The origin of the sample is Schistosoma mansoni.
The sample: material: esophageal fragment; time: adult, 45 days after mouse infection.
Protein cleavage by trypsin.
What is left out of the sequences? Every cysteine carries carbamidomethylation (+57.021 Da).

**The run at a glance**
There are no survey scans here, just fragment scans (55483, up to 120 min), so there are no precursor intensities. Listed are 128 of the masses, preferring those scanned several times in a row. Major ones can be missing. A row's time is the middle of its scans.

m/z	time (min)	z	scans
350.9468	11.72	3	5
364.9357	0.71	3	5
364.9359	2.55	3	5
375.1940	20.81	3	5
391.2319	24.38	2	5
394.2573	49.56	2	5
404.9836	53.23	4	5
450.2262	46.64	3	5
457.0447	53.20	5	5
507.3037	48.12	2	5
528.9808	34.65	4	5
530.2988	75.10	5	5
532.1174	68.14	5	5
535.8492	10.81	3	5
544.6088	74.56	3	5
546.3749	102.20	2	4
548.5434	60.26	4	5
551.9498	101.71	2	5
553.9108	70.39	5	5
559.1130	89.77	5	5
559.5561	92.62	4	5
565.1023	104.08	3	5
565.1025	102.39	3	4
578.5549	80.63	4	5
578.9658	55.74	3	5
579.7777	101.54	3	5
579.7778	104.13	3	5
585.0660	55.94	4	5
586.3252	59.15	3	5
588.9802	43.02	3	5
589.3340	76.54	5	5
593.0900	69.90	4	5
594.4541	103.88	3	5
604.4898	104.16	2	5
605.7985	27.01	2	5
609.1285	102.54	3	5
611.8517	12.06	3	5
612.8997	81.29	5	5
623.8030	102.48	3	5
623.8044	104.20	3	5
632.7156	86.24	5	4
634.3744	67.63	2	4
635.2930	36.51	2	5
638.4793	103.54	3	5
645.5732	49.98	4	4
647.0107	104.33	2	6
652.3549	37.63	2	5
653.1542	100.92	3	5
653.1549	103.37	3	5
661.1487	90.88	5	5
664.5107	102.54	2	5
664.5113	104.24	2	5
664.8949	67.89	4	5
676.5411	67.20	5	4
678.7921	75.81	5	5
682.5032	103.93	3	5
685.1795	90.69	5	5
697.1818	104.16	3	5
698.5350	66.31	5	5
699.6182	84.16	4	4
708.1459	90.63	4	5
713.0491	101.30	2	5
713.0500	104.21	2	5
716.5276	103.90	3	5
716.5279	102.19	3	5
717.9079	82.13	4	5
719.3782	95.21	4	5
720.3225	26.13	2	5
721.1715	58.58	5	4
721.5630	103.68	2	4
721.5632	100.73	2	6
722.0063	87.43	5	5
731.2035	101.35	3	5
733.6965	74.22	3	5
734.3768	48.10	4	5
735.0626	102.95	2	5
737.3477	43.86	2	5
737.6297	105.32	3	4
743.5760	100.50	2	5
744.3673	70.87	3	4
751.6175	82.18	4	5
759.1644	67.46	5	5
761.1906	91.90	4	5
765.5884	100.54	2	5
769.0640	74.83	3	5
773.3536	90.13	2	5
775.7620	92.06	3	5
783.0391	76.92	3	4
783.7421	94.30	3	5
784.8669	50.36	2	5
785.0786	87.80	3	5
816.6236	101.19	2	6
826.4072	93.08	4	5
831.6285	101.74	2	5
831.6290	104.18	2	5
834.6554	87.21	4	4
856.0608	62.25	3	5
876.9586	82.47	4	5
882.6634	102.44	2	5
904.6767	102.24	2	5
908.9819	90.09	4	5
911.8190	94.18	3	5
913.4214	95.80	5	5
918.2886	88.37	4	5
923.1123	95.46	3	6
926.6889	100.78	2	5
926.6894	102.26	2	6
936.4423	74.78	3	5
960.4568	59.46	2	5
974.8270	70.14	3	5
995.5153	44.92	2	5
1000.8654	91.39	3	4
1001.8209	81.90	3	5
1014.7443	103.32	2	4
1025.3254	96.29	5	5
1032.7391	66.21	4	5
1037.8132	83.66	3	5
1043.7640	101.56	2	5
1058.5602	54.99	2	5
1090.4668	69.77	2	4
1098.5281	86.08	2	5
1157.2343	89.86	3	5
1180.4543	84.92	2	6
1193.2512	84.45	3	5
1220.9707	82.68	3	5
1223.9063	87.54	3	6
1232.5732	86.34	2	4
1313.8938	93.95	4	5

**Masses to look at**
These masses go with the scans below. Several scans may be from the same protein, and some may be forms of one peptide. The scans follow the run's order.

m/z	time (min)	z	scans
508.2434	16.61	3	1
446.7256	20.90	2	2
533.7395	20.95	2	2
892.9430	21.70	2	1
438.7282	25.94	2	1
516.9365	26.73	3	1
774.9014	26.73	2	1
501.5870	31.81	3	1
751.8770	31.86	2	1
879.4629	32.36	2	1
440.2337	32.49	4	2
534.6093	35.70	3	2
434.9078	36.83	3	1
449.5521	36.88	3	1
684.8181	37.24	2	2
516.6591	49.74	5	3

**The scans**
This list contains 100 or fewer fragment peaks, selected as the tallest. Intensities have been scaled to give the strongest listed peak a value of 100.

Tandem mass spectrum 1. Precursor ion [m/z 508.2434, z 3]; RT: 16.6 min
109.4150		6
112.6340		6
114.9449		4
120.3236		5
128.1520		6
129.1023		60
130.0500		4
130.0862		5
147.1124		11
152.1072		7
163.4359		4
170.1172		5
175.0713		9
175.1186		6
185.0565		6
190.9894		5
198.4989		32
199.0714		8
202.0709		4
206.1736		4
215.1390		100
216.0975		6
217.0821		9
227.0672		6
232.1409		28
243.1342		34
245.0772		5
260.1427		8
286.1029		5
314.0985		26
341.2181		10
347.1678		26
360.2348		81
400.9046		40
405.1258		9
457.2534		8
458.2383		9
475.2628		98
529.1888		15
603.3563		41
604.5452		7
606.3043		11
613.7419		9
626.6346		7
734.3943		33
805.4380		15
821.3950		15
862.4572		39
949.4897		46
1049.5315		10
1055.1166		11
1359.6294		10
Candidates, best first:
1. LEDSESGAMKN(deam)GRK (98%)
Peak labels: 147.1124: y1 +K | 360.2348: y3 +GR | 475.2628: y4 +N(deam) | 603.3563: y5 +K | 734.3943: y6 +M | 805.4380: y7 +A | 862.4572: y8 +G | 949.4897: y9 +S | 243.1342: b2 +LE | 129.1023: y1-H2O | 130.0862: y1-NH3 | 457.2534: y4-H2O | 458.2383: y4-NH3 | 215.1390: a2 | 199.0714: int SE-H2O | 216.0975: int SGA | 217.0821: int SE | 227.0672: int ED-H2O | 245.0772: int ED | 260.1427: int MK

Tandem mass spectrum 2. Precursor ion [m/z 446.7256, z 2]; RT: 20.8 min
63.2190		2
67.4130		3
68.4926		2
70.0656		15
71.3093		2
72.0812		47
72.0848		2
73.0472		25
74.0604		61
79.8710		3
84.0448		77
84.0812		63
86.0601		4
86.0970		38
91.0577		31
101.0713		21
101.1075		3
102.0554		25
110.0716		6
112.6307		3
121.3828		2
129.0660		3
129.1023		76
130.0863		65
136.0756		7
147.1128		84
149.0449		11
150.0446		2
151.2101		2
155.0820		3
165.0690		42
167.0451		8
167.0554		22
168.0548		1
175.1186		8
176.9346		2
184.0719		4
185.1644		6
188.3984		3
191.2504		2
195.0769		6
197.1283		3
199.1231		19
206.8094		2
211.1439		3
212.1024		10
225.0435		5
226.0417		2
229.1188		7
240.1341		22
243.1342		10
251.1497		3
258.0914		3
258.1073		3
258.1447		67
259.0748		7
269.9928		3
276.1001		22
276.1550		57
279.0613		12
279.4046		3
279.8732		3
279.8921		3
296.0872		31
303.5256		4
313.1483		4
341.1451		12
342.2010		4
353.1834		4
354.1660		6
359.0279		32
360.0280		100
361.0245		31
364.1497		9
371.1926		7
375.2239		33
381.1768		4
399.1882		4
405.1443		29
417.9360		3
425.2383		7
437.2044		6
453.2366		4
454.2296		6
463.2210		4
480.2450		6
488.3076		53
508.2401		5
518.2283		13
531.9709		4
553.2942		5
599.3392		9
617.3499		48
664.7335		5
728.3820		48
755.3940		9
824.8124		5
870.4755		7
Candidates, best first:
1. M(ox)QELVEK (98%)
Peak labels: 147.1128: y1 +K | 276.1550: y2 +E | 375.2239: y3 +V | 488.3076: y4 +L | 617.3499: y5 +E | 276.1001: b2 +M(ox)Q | 405.1443: b3 +E | 518.2283: b4 +L | 129.1023: y1-H2O | 130.0863: y1-NH3 | 258.1447: y2-H2O | 599.3392: y5-H2O | 728.3820: y6-NH3 | 212.1024: b2-CH4SO | 258.0914: b2-H2O | 259.0748: b2-NH3 | 341.1451: b3-CH4SO | 454.2296: b4-CH4SO | 553.2942: b5-CH4SO | 342.2010: int ELV | 353.1834: int QEL-H2O | 371.1926: int QEL | 72.0812: Imm-V | 84.0448: Imm-E-H2O | 84.0812: Imm-K-NH3 | 86.0970: Imm-L/I | 101.0713: Imm-Q | 101.1075: Imm-K | 102.0554: Imm-E

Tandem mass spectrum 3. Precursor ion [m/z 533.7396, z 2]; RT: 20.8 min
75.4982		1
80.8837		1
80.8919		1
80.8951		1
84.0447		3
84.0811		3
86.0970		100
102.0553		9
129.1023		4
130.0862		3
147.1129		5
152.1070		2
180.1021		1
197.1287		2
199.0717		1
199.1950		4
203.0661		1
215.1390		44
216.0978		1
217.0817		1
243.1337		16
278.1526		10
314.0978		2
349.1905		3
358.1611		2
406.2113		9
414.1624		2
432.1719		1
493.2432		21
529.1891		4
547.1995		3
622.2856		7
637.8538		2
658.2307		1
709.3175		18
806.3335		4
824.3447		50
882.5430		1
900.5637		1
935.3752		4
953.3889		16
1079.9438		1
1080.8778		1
Against scan 1, the neutral mass is about 456.24 Da lighter. The peaks in common include that scan's b2 and y1. Moved by the same mass: scan 1's y6 to 278.1526 (y2 here), y7 to 349.1905 (y3 here), y8 to 406.2113 (y4 here), y9 to 493.2432 (y5 here).
Candidates, best first:
1. LEDSESGAMK (99%)
Peak labels: 147.1129: y1 +K | 278.1526: y2 +M | 349.1905: y3 +A | 406.2113: y4 +G | 493.2432: y5 +S | 622.2856: y6 +E | 709.3175: y7 +S | 824.3447: y8 +D | 953.3889: y9 +E | 243.1337: b2 +LE | 358.1611: b3 +D | 129.1023: y1-H2O | 130.0862: y1-NH3 | 806.3335: y8-H2O | 935.3752: y9-H2O | 215.1390: a2 | 199.0717: int SE-H2O | 203.0661: int DS | 216.0978: int SGA | 217.0817: int SE | 84.0447: Imm-E-H2O | 84.0811: Imm-K-NH3 | 86.0970: Imm-L/I | 102.0553: Imm-E

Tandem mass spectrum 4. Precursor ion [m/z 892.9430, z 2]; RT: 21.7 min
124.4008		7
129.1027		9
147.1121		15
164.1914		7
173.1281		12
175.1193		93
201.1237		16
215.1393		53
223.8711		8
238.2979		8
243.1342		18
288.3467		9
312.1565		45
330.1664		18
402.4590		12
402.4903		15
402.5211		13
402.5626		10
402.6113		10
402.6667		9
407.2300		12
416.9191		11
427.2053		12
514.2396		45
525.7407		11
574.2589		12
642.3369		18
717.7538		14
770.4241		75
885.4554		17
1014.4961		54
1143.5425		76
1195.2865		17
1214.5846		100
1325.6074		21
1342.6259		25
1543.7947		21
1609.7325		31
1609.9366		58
Candidates, best first:
1. EISLQAEEDKKSHDR (99%)
Peak labels: 175.1193: y1 +R | 427.2053: y3 +HD | 514.2396: y4 +S | 770.4241: y6 +KK | 885.4554: y7 +D | 1014.4961: y8 +E | 1214.5846: y10 +AE | 1342.6259: y11 +Q | 243.1342: b2 +EI | 330.1664: b3 +S | 642.3369: b6 +LQA | 1143.5425: b10 | 1325.6074: y11-NH3 | 312.1565: b3-H2O | 215.1393: a2 | 173.1281: int IS-CO | 201.1237: int IS

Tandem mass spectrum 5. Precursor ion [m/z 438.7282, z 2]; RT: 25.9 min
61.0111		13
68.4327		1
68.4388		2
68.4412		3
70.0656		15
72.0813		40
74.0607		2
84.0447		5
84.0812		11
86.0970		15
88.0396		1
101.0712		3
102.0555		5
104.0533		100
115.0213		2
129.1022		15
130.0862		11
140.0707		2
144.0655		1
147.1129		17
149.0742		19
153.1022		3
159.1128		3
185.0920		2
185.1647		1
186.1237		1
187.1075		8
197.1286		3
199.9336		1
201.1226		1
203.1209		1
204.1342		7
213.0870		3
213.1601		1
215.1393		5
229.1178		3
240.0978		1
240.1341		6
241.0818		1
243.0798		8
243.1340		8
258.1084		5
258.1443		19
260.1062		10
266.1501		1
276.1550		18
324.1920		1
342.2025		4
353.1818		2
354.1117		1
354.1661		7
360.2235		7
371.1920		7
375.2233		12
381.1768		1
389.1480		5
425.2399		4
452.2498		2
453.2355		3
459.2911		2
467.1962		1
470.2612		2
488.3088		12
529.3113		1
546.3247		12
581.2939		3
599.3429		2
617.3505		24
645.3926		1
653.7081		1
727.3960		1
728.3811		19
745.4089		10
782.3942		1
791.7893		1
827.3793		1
Against scan 2, this peptide measures about 15.99 Da lighter. Shared peaks include that scan's y1, y2, y3, y4 and y5. Moved by the same mass: scan 2's b2 to 260.1062, b3 to 389.1480.
Candidates, best first:
1. MQELVEK (99%)
Peak labels: 147.1129: y1 +K | 276.1550: y2 +E | 375.2233: y3 +V | 488.3088: y4 +L | 617.3505: y5 +E | 745.4089: y6 +Q | 260.1062: b2 +MQ | 389.1480: b3 +E | 129.1022: y1-H2O | 130.0862: y1-NH3 | 258.1443: y2-H2O | 599.3429: y5-H2O | 727.3960: y6-H2O | 728.3811: y6-NH3 | 243.0798: b2-NH3 | 185.1647: int LV-CO | 201.1226: int VE-CO | 213.1601: int LV | 215.1393: int EL-CO | 229.1178: int VE | 240.0978: int QE-H2O | 243.1340: int EL | 258.1084: int QE | 324.1920: int ELV-H2O | 342.2025: int ELV | 353.1818: int QEL-H2O | 371.1920: int QEL | 470.2612: int QELV | 72.0813: Imm-V | 84.0447: Imm-E-H2O | 84.0812: Imm-K-NH3 | 86.0970: Imm-L/I | 101.0712: Imm-Q | 102.0555: Imm-E | 104.0533: Imm-M

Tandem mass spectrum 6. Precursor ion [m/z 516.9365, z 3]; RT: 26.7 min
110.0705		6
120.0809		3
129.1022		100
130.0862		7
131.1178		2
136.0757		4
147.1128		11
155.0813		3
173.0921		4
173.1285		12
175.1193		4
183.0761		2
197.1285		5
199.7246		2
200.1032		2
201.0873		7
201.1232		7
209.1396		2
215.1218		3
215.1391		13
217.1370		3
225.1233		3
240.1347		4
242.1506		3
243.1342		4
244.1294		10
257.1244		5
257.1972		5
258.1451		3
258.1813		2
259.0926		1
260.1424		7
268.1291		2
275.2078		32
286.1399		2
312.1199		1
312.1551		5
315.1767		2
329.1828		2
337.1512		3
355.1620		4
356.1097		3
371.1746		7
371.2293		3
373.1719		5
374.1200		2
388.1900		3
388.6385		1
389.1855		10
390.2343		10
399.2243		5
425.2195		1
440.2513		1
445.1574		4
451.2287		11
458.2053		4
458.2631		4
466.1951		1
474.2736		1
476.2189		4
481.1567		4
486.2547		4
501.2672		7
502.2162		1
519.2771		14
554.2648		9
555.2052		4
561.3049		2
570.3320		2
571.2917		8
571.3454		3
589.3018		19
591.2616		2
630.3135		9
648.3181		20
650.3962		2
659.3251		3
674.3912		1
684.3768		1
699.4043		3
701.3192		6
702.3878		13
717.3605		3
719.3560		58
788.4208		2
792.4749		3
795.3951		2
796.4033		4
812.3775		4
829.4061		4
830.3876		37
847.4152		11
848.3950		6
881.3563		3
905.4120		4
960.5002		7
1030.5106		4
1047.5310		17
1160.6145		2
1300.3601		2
Candidates, best first:
1. MKEISLQAEEDKK (99%)
Peak labels: 147.1128: y1 +K | 275.2078: y2 +K | 390.2343: y3 +D | 519.2771: y4 +E | 648.3181: y5 +E | 719.3560: y6 +A | 847.4152: y7 +Q | 960.5002: y8 +L | 1047.5310: y9 +S | 1160.6145: y10 +I | 260.1424: b2 +MK | 389.1855: b3 +E | 589.3018: b5 +IS | 702.3878: b6 +L | 129.1022: y1-H2O | 130.0862: y1-NH3 | 257.1972: y2-H2O | 258.1813: y2-NH3 | 501.2672: y4-H2O | 630.3135: y5-H2O | 829.4061: y7-H2O | 830.3876: y7-NH3 | 371.1746: b3-H2O | 571.2917: b5-H2O | 684.3768: b6-H2O | 561.3049: a5 | 674.3912: a6 | 173.0921: int AE-CO | 173.1285: int IS-CO | 183.0761: int AE-H2O | 200.1032: int QA | 201.0873: int AE | 201.1232: int IS | 215.1391: int EI-CO | 225.1233: int EI-H2O | 240.1347: int KE-H2O | 242.1506: int LQ | 243.1342: int EI | 244.1294: int DK | 258.1451: int KE | 259.0926: int EE | 329.1828: int SLQ | 355.1620: int EDK-H2O | 356.1097: int EED-H2O | 371.2293: int KEI | 373.1719: int EDK | 374.1200: int EED | 445.1574: int AEED | 458.2631: int KEIS | 502.2162: int EEDK

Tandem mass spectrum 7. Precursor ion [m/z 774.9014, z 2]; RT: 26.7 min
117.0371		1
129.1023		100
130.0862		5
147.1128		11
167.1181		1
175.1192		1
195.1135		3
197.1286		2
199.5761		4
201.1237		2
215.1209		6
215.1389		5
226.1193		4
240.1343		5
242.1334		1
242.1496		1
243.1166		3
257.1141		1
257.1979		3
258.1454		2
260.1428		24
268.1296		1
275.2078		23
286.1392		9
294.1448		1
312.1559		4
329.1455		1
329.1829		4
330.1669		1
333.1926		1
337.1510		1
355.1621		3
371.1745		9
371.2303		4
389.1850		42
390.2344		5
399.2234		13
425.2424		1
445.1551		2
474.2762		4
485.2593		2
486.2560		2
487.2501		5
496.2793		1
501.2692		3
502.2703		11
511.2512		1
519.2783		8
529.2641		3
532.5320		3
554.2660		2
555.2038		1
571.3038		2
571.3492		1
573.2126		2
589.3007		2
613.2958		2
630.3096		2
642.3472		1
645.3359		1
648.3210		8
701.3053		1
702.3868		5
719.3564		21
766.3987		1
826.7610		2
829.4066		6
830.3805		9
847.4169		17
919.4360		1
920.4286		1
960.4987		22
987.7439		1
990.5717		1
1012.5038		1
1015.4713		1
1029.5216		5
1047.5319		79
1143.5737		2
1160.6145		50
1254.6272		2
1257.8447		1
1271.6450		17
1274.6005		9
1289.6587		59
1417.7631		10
The same neutral mass as scan 6, in a different charge state and at about the same time. The peaks in common include that scan's y3, y4, y5, y6, y7, y8, y9 and y10.
Candidates, best first:
1. MKEISLQAEEDKK (99%)
Peak labels: 147.1128: y1 +K | 275.2078: y2 +K | 390.2344: y3 +D | 519.2783: y4 +E | 648.3210: y5 +E | 719.3564: y6 +A | 847.4169: y7 +Q | 960.4987: y8 +L | 1047.5319: y9 +S | 1160.6145: y10 +I | 1289.6587: y11 +E | 645.3359: y11++ | 1417.7631: y12 +K | 260.1428: b2 +MK | 389.1850: b3 +E | 502.2703: b4 +I | 589.3007: b5 +S | 702.3868: b6 +L | 1274.6005: b11 | 129.1023: y1-H2O | 130.0862: y1-NH3 | 257.1979: y2-H2O | 501.2692: y4-H2O | 630.3096: y5-H2O | 829.4066: y7-H2O | 1029.5216: y9-H2O | 1271.6450: y11-H2O | 242.1334: b2-H2O | 243.1166: b2-NH3 | 371.1745: b3-H2O | 1012.5038: b9-H2O | 474.2762: a4 | 201.1237: int IS | 240.1343: int KE-H2O | 242.1496: int LQ | 258.1454: int KE | 312.1559: int EIS-H2O | 329.1455: int QAE | 329.1829: int SLQ | 330.1669: int EIS | 371.2303: int KEI | 445.1551: int AEED

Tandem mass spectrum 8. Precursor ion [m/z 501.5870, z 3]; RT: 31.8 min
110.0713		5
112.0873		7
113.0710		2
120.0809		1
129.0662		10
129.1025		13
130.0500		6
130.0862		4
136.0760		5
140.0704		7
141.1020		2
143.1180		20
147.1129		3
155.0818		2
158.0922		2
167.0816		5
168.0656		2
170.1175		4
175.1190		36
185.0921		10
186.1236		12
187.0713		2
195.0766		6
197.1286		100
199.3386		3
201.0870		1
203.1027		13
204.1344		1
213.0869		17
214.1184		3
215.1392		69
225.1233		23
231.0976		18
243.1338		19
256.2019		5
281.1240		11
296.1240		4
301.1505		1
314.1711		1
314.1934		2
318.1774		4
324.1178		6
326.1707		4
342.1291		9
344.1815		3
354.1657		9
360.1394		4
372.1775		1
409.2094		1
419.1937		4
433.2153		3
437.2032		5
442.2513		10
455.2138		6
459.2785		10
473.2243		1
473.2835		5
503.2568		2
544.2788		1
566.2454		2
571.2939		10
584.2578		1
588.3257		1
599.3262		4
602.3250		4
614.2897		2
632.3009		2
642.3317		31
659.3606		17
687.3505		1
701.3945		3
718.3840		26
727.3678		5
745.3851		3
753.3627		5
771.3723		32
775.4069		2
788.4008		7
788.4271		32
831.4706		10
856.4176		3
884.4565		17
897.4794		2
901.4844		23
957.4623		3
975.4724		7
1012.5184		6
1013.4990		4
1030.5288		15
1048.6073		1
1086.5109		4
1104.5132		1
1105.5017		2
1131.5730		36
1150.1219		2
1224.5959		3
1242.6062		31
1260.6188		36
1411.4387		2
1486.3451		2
Candidates, best first:
1. ELETELEAEQRR (99%)
Peak labels: 175.1190: y1 +R | 459.2785: y3 +QR | 588.3257: y4 +E | 659.3606: y5 +A | 788.4008: y6 +E | 901.4844: y7 +L | 1030.5288: y8 +E | 1131.5730: y9 +T | 1260.6188: y10 +E | 687.3505: y11++ +L | 243.1338: b2 +EL | 372.1775: b3 +E | 473.2243: b4 +T | 158.0922: y1-NH3 | 314.1934: y2-NH3 | 442.2513: y3-NH3 | 571.2939: y4-NH3 | 642.3317: y5-NH3 | 771.3723: y6-NH3 | 884.4565: y7-NH3 | 1012.5184: y8-H2O | 1013.4990: y8-NH3 | 1242.6062: y10-H2O | 225.1233: b2-H2O | 354.1657: b3-H2O | 455.2138: b4-H2O | 584.2578: b5-H2O | 215.1392: a2 | 344.1815: a3 | 201.0870: int EA | 203.1027: int ET-CO | 213.0869: int ET-H2O | 231.0976: int ET | 314.1711: int LEA | 342.1291: int ETE-H2O | 360.1394: int ETE | 112.0873: Imm-R-NH3
Probably co-isolated: NVSVEGLQR/2 at m/z 501.27, with 214.1184: b2 | 301.1505: b3 | 473.2835: y4 | 602.3250: y5 | 701.3945: y6 | 788.4271: y7

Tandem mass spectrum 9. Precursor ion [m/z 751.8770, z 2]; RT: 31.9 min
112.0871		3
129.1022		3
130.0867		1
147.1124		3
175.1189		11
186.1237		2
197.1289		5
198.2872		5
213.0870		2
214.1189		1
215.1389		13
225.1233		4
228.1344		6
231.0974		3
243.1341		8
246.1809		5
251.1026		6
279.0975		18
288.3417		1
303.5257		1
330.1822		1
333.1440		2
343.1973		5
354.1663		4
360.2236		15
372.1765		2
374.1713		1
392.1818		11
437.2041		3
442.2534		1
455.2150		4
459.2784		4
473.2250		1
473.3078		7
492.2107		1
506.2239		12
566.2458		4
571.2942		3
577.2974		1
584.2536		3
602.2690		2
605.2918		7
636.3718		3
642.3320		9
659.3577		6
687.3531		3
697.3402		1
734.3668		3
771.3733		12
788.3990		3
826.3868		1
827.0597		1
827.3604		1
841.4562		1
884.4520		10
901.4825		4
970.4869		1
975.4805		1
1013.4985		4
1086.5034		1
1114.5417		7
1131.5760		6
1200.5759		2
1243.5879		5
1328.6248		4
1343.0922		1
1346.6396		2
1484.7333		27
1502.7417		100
The same neutral mass as scan 8, at another charge and at about the same time. Shared peaks include scan 8's b4, y1, y3, y5, y6, y7, y9 and y11++.
Candidates, best first:
1. ELETELEAEQRR (99%)
Peak labels: 175.1189: y1 +R | 459.2784: y3 +QR | 659.3577: y5 +AE | 788.3990: y6 +E | 901.4825: y7 +L | 1131.5760: y9 +TE | 687.3531: y11++ +LE | 243.1341: b2 +EL | 372.1765: b3 +E | 473.2250: b4 +T | 602.2690: b5 +E | 1328.6248: b11 | 442.2534: y3-NH3 | 571.2942: y4-NH3 | 642.3320: y5-NH3 | 771.3733: y6-NH3 | 884.4520: y7-NH3 | 1013.4985: y8-NH3 | 1114.5417: y9-NH3 | 1243.5879: y10-NH3 | 225.1233: b2-H2O | 354.1663: b3-H2O | 455.2150: b4-H2O | 584.2536: b5-H2O | 697.3402: b6-H2O | 826.3868: b7-H2O | 215.1389: a2 | 1502.7417: p | 112.0871: Imm-R-NH3

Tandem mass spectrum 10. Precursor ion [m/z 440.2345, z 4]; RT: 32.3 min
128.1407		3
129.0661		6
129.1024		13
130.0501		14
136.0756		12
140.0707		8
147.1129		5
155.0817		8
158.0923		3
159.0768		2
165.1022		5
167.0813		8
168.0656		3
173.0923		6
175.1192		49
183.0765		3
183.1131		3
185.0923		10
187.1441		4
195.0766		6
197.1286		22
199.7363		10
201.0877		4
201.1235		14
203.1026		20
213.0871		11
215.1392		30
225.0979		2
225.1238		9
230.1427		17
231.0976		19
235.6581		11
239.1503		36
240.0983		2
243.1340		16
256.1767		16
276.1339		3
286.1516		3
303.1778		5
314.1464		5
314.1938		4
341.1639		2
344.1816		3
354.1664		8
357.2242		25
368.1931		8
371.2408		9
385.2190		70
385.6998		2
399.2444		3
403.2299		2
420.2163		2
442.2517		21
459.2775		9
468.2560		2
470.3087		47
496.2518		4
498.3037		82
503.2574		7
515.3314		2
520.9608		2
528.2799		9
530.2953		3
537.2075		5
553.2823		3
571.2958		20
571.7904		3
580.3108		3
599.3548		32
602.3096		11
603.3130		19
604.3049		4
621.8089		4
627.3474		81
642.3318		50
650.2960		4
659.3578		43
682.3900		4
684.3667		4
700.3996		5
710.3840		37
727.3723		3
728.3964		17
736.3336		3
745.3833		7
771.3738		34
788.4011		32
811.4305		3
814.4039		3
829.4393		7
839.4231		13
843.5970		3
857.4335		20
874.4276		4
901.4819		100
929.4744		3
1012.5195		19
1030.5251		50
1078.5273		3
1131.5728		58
Compared with scan 9, the neutral mass is about 255.17 Da heavier. The peaks in common include scan 9's y1, y3, y5, y6, y7 and y9. Moved by the same mass: that scan's b2 to 498.3037 (b4 here), b3 to 627.3474 (b5 here), b4 to 728.3964 (b6 here), b5 to 857.4335 (b7 here).
Candidates, best first:
1. VRELETELEAEQRR (99%)
Peak labels: 175.1192: y1 +R | 459.2775: y3 +QR | 230.1427: y3++ | 659.3578: y5 +AE | 788.4011: y6 +E | 901.4819: y7 +L | 1030.5251: y8 +E | 344.1816: y8+++ | 1131.5728: y9 +T | 256.1767: b2 +VR | 385.2190: b3 +E | 498.3037: b4 +L | 627.3474: b5 +E | 728.3964: b6 +T | 857.4335: b7 +E | 158.0923: y1-NH3 | 314.1938: y2-NH3 | 442.2517: y3-NH3 | 571.2958: y4-NH3 | 286.1516: y4-NH3++ | 642.3318: y5-NH3 | 771.3738: y6-NH3 | 385.6998: y6-H2O++ | 1012.5195: y8-H2O | 621.8089: y10-H2O++ | 239.1503: b2-NH3 | 368.1931: b3-NH3 | 710.3840: b6-H2O | 839.4231: b7-H2O | 420.2163: b7-H2O++ | 357.2242: a3 | 470.3087: a4 | 599.3548: a5 | 700.3996: a6 | 829.4393: a7 | 173.0923: int EA-CO | 183.0765: int EA-H2O | 201.0877: int EA | 203.1026: int ET-CO | 213.0871: int ET-H2O | 215.1392: int EL-CO | 225.1238: int EL-H2O | 231.0976: int ET | 243.1340: int EL | 528.2799: int RELE

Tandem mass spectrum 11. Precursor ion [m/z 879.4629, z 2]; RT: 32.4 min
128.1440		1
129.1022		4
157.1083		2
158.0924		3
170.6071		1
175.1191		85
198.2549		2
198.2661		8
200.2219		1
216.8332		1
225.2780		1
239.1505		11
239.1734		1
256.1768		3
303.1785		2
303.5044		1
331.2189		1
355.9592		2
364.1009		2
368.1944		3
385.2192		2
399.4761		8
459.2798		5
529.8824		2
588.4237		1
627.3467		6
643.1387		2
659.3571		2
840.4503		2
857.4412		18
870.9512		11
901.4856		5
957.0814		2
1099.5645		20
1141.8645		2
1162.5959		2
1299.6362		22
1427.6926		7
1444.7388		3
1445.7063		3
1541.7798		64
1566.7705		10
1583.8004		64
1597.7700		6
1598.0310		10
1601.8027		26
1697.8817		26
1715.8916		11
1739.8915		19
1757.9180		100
Same neutral mass as scan 10, at another charge and at about the same time. Recurring here: that scan's b2, b3, b5, b7, y1, y3, y5 and y7.
Candidates, best first:
1. VRELETELEAEQRR (99%)
Peak labels: 175.1191: y1 +R | 331.2189: y2 +R | 459.2798: y3 +Q | 659.3571: y5 +AE | 901.4856: y7 +LE | 256.1768: b2 +VR | 385.2192: b3 +E | 627.3467: b5 +LE | 857.4412: b7 +TE | 1099.5645: b9 +LE | 1299.6362: b11 +AE | 1427.6926: b12 +Q | 1583.8004: b13 +R | 157.1083: y1-H2O | 158.0924: y1-NH3 | 239.1505: b2-NH3 | 368.1944: b3-NH3 | 1566.7705: b13-NH3 | 870.9512: p-NH3++ | 1757.9180: p

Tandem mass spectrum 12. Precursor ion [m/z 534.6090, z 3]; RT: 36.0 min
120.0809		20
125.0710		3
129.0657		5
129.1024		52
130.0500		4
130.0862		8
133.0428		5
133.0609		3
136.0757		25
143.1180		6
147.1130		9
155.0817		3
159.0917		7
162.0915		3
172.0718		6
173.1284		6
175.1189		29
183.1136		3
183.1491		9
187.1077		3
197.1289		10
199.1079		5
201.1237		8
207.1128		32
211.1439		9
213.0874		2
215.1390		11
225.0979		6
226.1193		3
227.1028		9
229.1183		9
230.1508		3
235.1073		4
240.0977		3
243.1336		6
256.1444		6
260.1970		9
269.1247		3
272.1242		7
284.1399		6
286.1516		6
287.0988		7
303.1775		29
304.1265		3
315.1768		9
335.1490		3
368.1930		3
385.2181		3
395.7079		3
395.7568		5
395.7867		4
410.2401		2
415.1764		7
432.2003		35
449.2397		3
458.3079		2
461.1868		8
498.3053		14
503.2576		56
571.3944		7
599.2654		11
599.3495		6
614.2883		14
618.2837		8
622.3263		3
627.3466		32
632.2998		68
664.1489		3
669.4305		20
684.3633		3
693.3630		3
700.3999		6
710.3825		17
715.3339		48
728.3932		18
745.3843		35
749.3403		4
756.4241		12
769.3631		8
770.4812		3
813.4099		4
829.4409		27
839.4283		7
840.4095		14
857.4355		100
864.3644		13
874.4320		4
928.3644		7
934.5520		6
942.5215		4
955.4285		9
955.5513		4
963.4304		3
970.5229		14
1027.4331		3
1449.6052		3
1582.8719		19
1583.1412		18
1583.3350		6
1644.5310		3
Relative to scan 10, the neutral mass is about 156.10 Da lighter. The peaks in common include scan 10's b3, b4, b5, b6, b7 and y1. Shifted by that mass: that scan's y3 to 303.1775 (y2 here), y5 to 503.2576 (y4 here), y6 to 632.2998 (y5 here), y7 to 745.3843 (y6 here), y8 to 874.4320 (y7 here).
Candidates, best first:
1. VRELETELEAEQR (99%)
Peak labels: 175.1189: y1 +R | 303.1775: y2 +Q | 503.2576: y4 +AE | 632.2998: y5 +E | 745.3843: y6 +L | 874.4320: y7 +E | 385.2181: b3 +VRE | 498.3053: b4 +L | 627.3466: b5 +E | 728.3932: b6 +T | 857.4355: b7 +E | 970.5229: b8 +L | 286.1516: y2-NH3 | 614.2883: y5-H2O | 120.0809: b2-NH3++ | 368.1930: b3-NH3 | 710.3825: b6-H2O | 839.4283: b7-H2O | 840.4095: b7-NH3 | 599.3495: a5 | 700.3999: a6 | 829.4409: a7 | 942.5215: a8 | 215.1390: int EL-CO | 243.1336: int EL

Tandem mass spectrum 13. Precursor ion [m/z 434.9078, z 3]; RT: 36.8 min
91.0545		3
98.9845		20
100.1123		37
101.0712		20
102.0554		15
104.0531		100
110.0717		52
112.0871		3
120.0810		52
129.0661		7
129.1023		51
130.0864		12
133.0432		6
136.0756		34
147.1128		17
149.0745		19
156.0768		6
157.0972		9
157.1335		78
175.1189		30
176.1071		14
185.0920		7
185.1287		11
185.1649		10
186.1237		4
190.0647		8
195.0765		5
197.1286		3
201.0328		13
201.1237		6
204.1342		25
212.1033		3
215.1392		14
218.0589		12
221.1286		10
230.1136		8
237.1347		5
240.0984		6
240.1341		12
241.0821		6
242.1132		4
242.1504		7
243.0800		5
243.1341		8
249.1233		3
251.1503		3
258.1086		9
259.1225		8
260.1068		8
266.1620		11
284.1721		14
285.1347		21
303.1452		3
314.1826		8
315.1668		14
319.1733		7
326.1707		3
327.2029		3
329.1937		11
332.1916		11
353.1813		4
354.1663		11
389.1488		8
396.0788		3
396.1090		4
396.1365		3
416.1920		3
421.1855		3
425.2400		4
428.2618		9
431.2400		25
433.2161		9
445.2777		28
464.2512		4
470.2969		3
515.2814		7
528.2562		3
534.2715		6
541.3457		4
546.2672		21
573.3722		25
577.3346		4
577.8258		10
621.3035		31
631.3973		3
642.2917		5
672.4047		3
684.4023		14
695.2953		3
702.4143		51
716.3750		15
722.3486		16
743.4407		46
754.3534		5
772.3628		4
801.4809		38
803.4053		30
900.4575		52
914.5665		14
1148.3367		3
Against scan 5, this peptide measures about 426.26 Da heavier. Recurring here: scan 5's b2, b3 and y1. Shifted by that mass: that scan's y2 to 702.4143 (y6 here), y3 to 801.4809 (y7 here), y4 to 914.5665 (y8 here).
Candidates, best first:
1. MQELVEKLQGK (99%)
Peak labels: 147.1128: y1 +K | 204.1342: y2 +G | 332.1916: y3 +Q | 445.2777: y4 +L | 573.3722: y5 +K | 702.4143: y6 +E | 801.4809: y7 +V | 914.5665: y8 +L | 260.1068: b2 +MQ | 389.1488: b3 +E | 129.1023: y1-H2O | 130.0864: y1-NH3 | 186.1237: y2-H2O | 314.1826: y3-H2O | 315.1668: y3-NH3 | 684.4023: y6-H2O | 577.3346: y10-H2O++ | 577.8258: y10-NH3++ | 243.0800: b2-NH3 | 470.2969: int LVEK | 101.0712: Imm-Q | 102.0554: Imm-E | 104.0531: Imm-M

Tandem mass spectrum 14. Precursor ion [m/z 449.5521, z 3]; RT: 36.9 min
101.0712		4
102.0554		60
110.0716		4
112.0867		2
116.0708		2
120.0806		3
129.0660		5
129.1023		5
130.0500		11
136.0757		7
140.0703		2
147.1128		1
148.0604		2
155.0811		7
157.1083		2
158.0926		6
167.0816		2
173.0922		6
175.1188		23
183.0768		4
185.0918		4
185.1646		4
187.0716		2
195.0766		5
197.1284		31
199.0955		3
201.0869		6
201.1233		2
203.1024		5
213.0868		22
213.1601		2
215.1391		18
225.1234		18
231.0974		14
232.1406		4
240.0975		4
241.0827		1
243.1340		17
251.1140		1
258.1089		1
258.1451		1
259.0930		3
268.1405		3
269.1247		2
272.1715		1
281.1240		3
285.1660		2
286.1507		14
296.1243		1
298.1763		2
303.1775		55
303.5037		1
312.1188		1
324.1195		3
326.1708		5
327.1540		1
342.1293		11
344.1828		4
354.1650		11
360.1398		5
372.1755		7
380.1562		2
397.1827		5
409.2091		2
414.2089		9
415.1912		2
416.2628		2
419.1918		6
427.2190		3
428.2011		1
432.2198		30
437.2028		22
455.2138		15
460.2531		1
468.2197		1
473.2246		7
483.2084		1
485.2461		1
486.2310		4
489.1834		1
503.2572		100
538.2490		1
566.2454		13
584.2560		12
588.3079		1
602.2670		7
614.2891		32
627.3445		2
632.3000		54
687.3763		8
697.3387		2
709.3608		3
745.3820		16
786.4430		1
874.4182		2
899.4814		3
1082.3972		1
Relative to scan 8, the neutral mass is about 156.10 Da lighter. The peaks in common include that scan's b2, b3, b4 and y1. Shifted by that mass: that scan's y3 to 303.1775 (y2 here), y4 to 432.2198 (y3 here), y5 to 503.2572 (y4 here), y6 to 632.3000 (y5 here), y7 to 745.3820 (y6 here).
Candidates, best first:
1. ELETELEAEQR (99%)
Peak labels: 175.1188: y1 +R | 303.1775: y2 +Q | 432.2198: y3 +E | 503.2572: y4 +A | 632.3000: y5 +E | 745.3820: y6 +L | 874.4182: y7 +E | 243.1340: b2 +EL | 372.1755: b3 +E | 473.2246: b4 +T | 602.2670: b5 +E | 157.1083: y1-H2O | 158.0926: y1-NH3 | 285.1660: y2-H2O | 286.1507: y2-NH3 | 414.2089: y3-H2O | 415.1912: y3-NH3 | 485.2461: y4-H2O | 486.2310: y4-NH3 | 614.2891: y5-H2O | 225.1234: b2-H2O | 354.1650: b3-H2O | 455.2138: b4-H2O | 584.2560: b5-H2O | 697.3387: b6-H2O | 102.0554: a1 | 215.1391: a2 | 344.1828: a3 | 173.0922: int EA-CO | 183.0768: int EA-H2O | 201.0869: int EA | 203.1024: int ET-CO | 213.0868: int ET-H2O | 231.0974: int ET | 240.0975: int EQ-H2O | 258.1089: int EQ | 342.1293: int ETE-H2O | 360.1398: int ETE | 101.0712: Imm-Q | 112.0867: Imm-R-NH3

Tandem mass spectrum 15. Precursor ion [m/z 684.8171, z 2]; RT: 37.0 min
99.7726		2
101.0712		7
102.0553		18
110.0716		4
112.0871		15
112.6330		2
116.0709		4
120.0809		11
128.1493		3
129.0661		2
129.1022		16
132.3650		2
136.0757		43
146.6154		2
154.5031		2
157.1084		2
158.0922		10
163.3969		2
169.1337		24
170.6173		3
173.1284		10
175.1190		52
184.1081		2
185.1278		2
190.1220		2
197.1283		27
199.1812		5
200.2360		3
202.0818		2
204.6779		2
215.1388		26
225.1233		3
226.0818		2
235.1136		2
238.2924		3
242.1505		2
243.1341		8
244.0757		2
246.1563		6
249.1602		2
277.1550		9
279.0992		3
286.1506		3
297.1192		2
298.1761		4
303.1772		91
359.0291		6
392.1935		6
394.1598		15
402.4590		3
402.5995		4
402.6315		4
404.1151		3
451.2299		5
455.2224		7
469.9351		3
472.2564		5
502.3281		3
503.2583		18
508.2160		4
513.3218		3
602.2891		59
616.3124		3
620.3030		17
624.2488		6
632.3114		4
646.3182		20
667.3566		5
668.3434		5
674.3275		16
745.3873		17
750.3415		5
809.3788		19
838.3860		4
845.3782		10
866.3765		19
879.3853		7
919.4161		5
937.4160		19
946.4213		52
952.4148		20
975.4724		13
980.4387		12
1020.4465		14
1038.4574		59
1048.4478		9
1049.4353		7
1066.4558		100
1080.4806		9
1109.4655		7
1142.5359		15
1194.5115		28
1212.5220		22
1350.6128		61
Relative to scan 14, the neutral mass is about 21.99 Da heavier. Shared peaks include that scan's b2, y1, y2, y4 and y6. Shifted by that mass: that scan's b3 to 394.1598, b5 to 624.2488.
Candidates, best first:
1. ELETELEAEQR + a sodium ion in place of a proton (+21.982 Da) (site open) (90%)
Peak labels: 175.1190: y1 +R | 303.1772: y2 +Q | 503.2583: y4 +AE | 745.3873: y6 +LE | 975.4724: y8 +TE | 620.3030: y10++ +LE(na) | 243.1341: b2 +EL | 394.1598: b3 +E(na) | 624.2488: b5 +TE | 866.3765: b7 +LE | 937.4160: b8 +A | 1066.4558: b9 +E | 1194.5115: b10 +Q | 157.1084: y1-H2O | 158.0922: y1-NH3 | 286.1506: y2-NH3 | 1109.4655: y9-NH3 | 225.1233: b2-H2O | 919.4161: b8-H2O | 1048.4478: b9-H2O | 102.0553: a1 | 215.1388: a2 | 838.3860: a7 | 1038.4574: a9 | 101.0712: Imm-Q | 112.0871: Imm-R-NH3

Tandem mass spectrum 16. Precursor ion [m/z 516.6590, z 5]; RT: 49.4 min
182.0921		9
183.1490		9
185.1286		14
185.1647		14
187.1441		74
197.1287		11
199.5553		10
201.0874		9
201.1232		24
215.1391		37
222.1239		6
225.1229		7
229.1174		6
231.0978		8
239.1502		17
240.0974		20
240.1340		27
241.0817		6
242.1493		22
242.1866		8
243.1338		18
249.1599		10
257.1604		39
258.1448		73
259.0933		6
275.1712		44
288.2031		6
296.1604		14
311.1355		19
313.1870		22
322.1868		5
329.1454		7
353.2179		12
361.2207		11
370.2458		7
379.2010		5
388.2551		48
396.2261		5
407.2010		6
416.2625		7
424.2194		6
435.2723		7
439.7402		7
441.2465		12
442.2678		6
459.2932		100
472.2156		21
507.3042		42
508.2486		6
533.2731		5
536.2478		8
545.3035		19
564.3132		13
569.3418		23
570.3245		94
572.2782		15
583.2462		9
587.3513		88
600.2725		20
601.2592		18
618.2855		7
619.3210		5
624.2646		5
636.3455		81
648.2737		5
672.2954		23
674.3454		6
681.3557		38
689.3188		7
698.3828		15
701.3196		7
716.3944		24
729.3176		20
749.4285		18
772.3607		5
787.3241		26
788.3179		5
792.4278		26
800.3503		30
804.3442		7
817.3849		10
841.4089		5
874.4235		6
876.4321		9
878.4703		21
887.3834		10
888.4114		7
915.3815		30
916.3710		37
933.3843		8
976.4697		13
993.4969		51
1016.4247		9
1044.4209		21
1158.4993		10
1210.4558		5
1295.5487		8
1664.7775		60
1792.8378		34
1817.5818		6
Candidates, best first:
1. KIQHEIEDAEERADQAEQALQK (99%)
Peak labels: 275.1712: y2 +QK | 388.2551: y3 +L | 459.2932: y4 +A | 587.3513: y5 +Q | 716.3944: y6 +E | 242.1866: b2 +KI | 370.2458: b3 +Q | 507.3042: b4 +H | 636.3455: b5 +E | 749.4285: b6 +I | 878.4703: b7 +E | 439.7402: b7++ | 993.4969: b8 +D | 1664.7775: b14 | 1792.8378: b15 +Q | 257.1604: y2-H2O | 258.1448: y2-NH3 | 442.2678: y4-NH3 | 570.3245: y5-NH3 | 698.3828: y6-H2O | 353.2179: b3-NH3 | 619.3210: b5-NH3 | 976.4697: b8-NH3 | 888.4114: b15-NH3++ | 185.1286: int AL | 201.0874: int AE | 215.1391: int EI-CO | 225.1229: int EI-H2O | 231.0978: int EE-CO | 241.0817: int EE-H2O | 242.1493: int IQ | 243.1338: int EI | 259.0933: int EE | 311.1355: int QAE-H2O | 313.1870: int QAL | 329.1454: int QAE | 441.2465: int QALQ | 472.2156: int ERAD | 508.2486: int IQHE

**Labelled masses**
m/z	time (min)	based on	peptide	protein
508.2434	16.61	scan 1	LEDSESGAMKN(deam)GRK	Paramyosin (A0A3Q0KIP4)
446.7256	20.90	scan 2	M(ox)QELVEK	Paramyosin (A0A3Q0KIP4)
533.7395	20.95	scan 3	LEDSESGAMK	Paramyosin (A0A3Q0KIP4)
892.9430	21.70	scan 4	EISLQAEEDKKSHDR	Paramyosin (A0A3Q0KIP4)
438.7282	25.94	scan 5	MQELVEK	Paramyosin (A0A3Q0KIP4)
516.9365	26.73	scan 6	MKEISLQAEEDKK	Paramyosin (A0A3Q0KIP4)
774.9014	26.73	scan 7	MKEISLQAEEDKK	Paramyosin (A0A3Q0KIP4)
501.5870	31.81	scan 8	ELETELEAEQRR	Paramyosin (A0A3Q0KIP4)
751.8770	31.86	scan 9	ELETELEAEQRR	Paramyosin (A0A3Q0KIP4)
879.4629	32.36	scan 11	VRELETELEAEQRR	Paramyosin (A0A3Q0KIP4)
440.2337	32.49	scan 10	VRELETELEAEQRR	Paramyosin (A0A3Q0KIP4)
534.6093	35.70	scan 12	VRELETELEAEQR	Paramyosin (A0A3Q0KIP4)
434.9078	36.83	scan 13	MQELVEKLQGK	Paramyosin (A0A3Q0KIP4)
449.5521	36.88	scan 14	ELETELEAEQR	Paramyosin (A0A3Q0KIP4)
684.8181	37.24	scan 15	ELETELEAEQR, carrying a sodium ion in place of a proton (+21.982 Da) at an undetermined site	Paramyosin (A0A3Q0KIP4)
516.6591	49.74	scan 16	KIQHEIEDAEERADQAEQALQK	Paramyosin (A0A3Q0KIP4)

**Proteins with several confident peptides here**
- Scans 1, 2, 3, 4, 5, 6, 7, 8, 9, 10, 11, 12, 13, 14, 15 and 16: 11 peptides of Paramyosin (A0A3Q0KIP4). These scans cover residues 1783-1796, 1805-1818, 1833-1860 and 1884-1905 of its 1946 residues.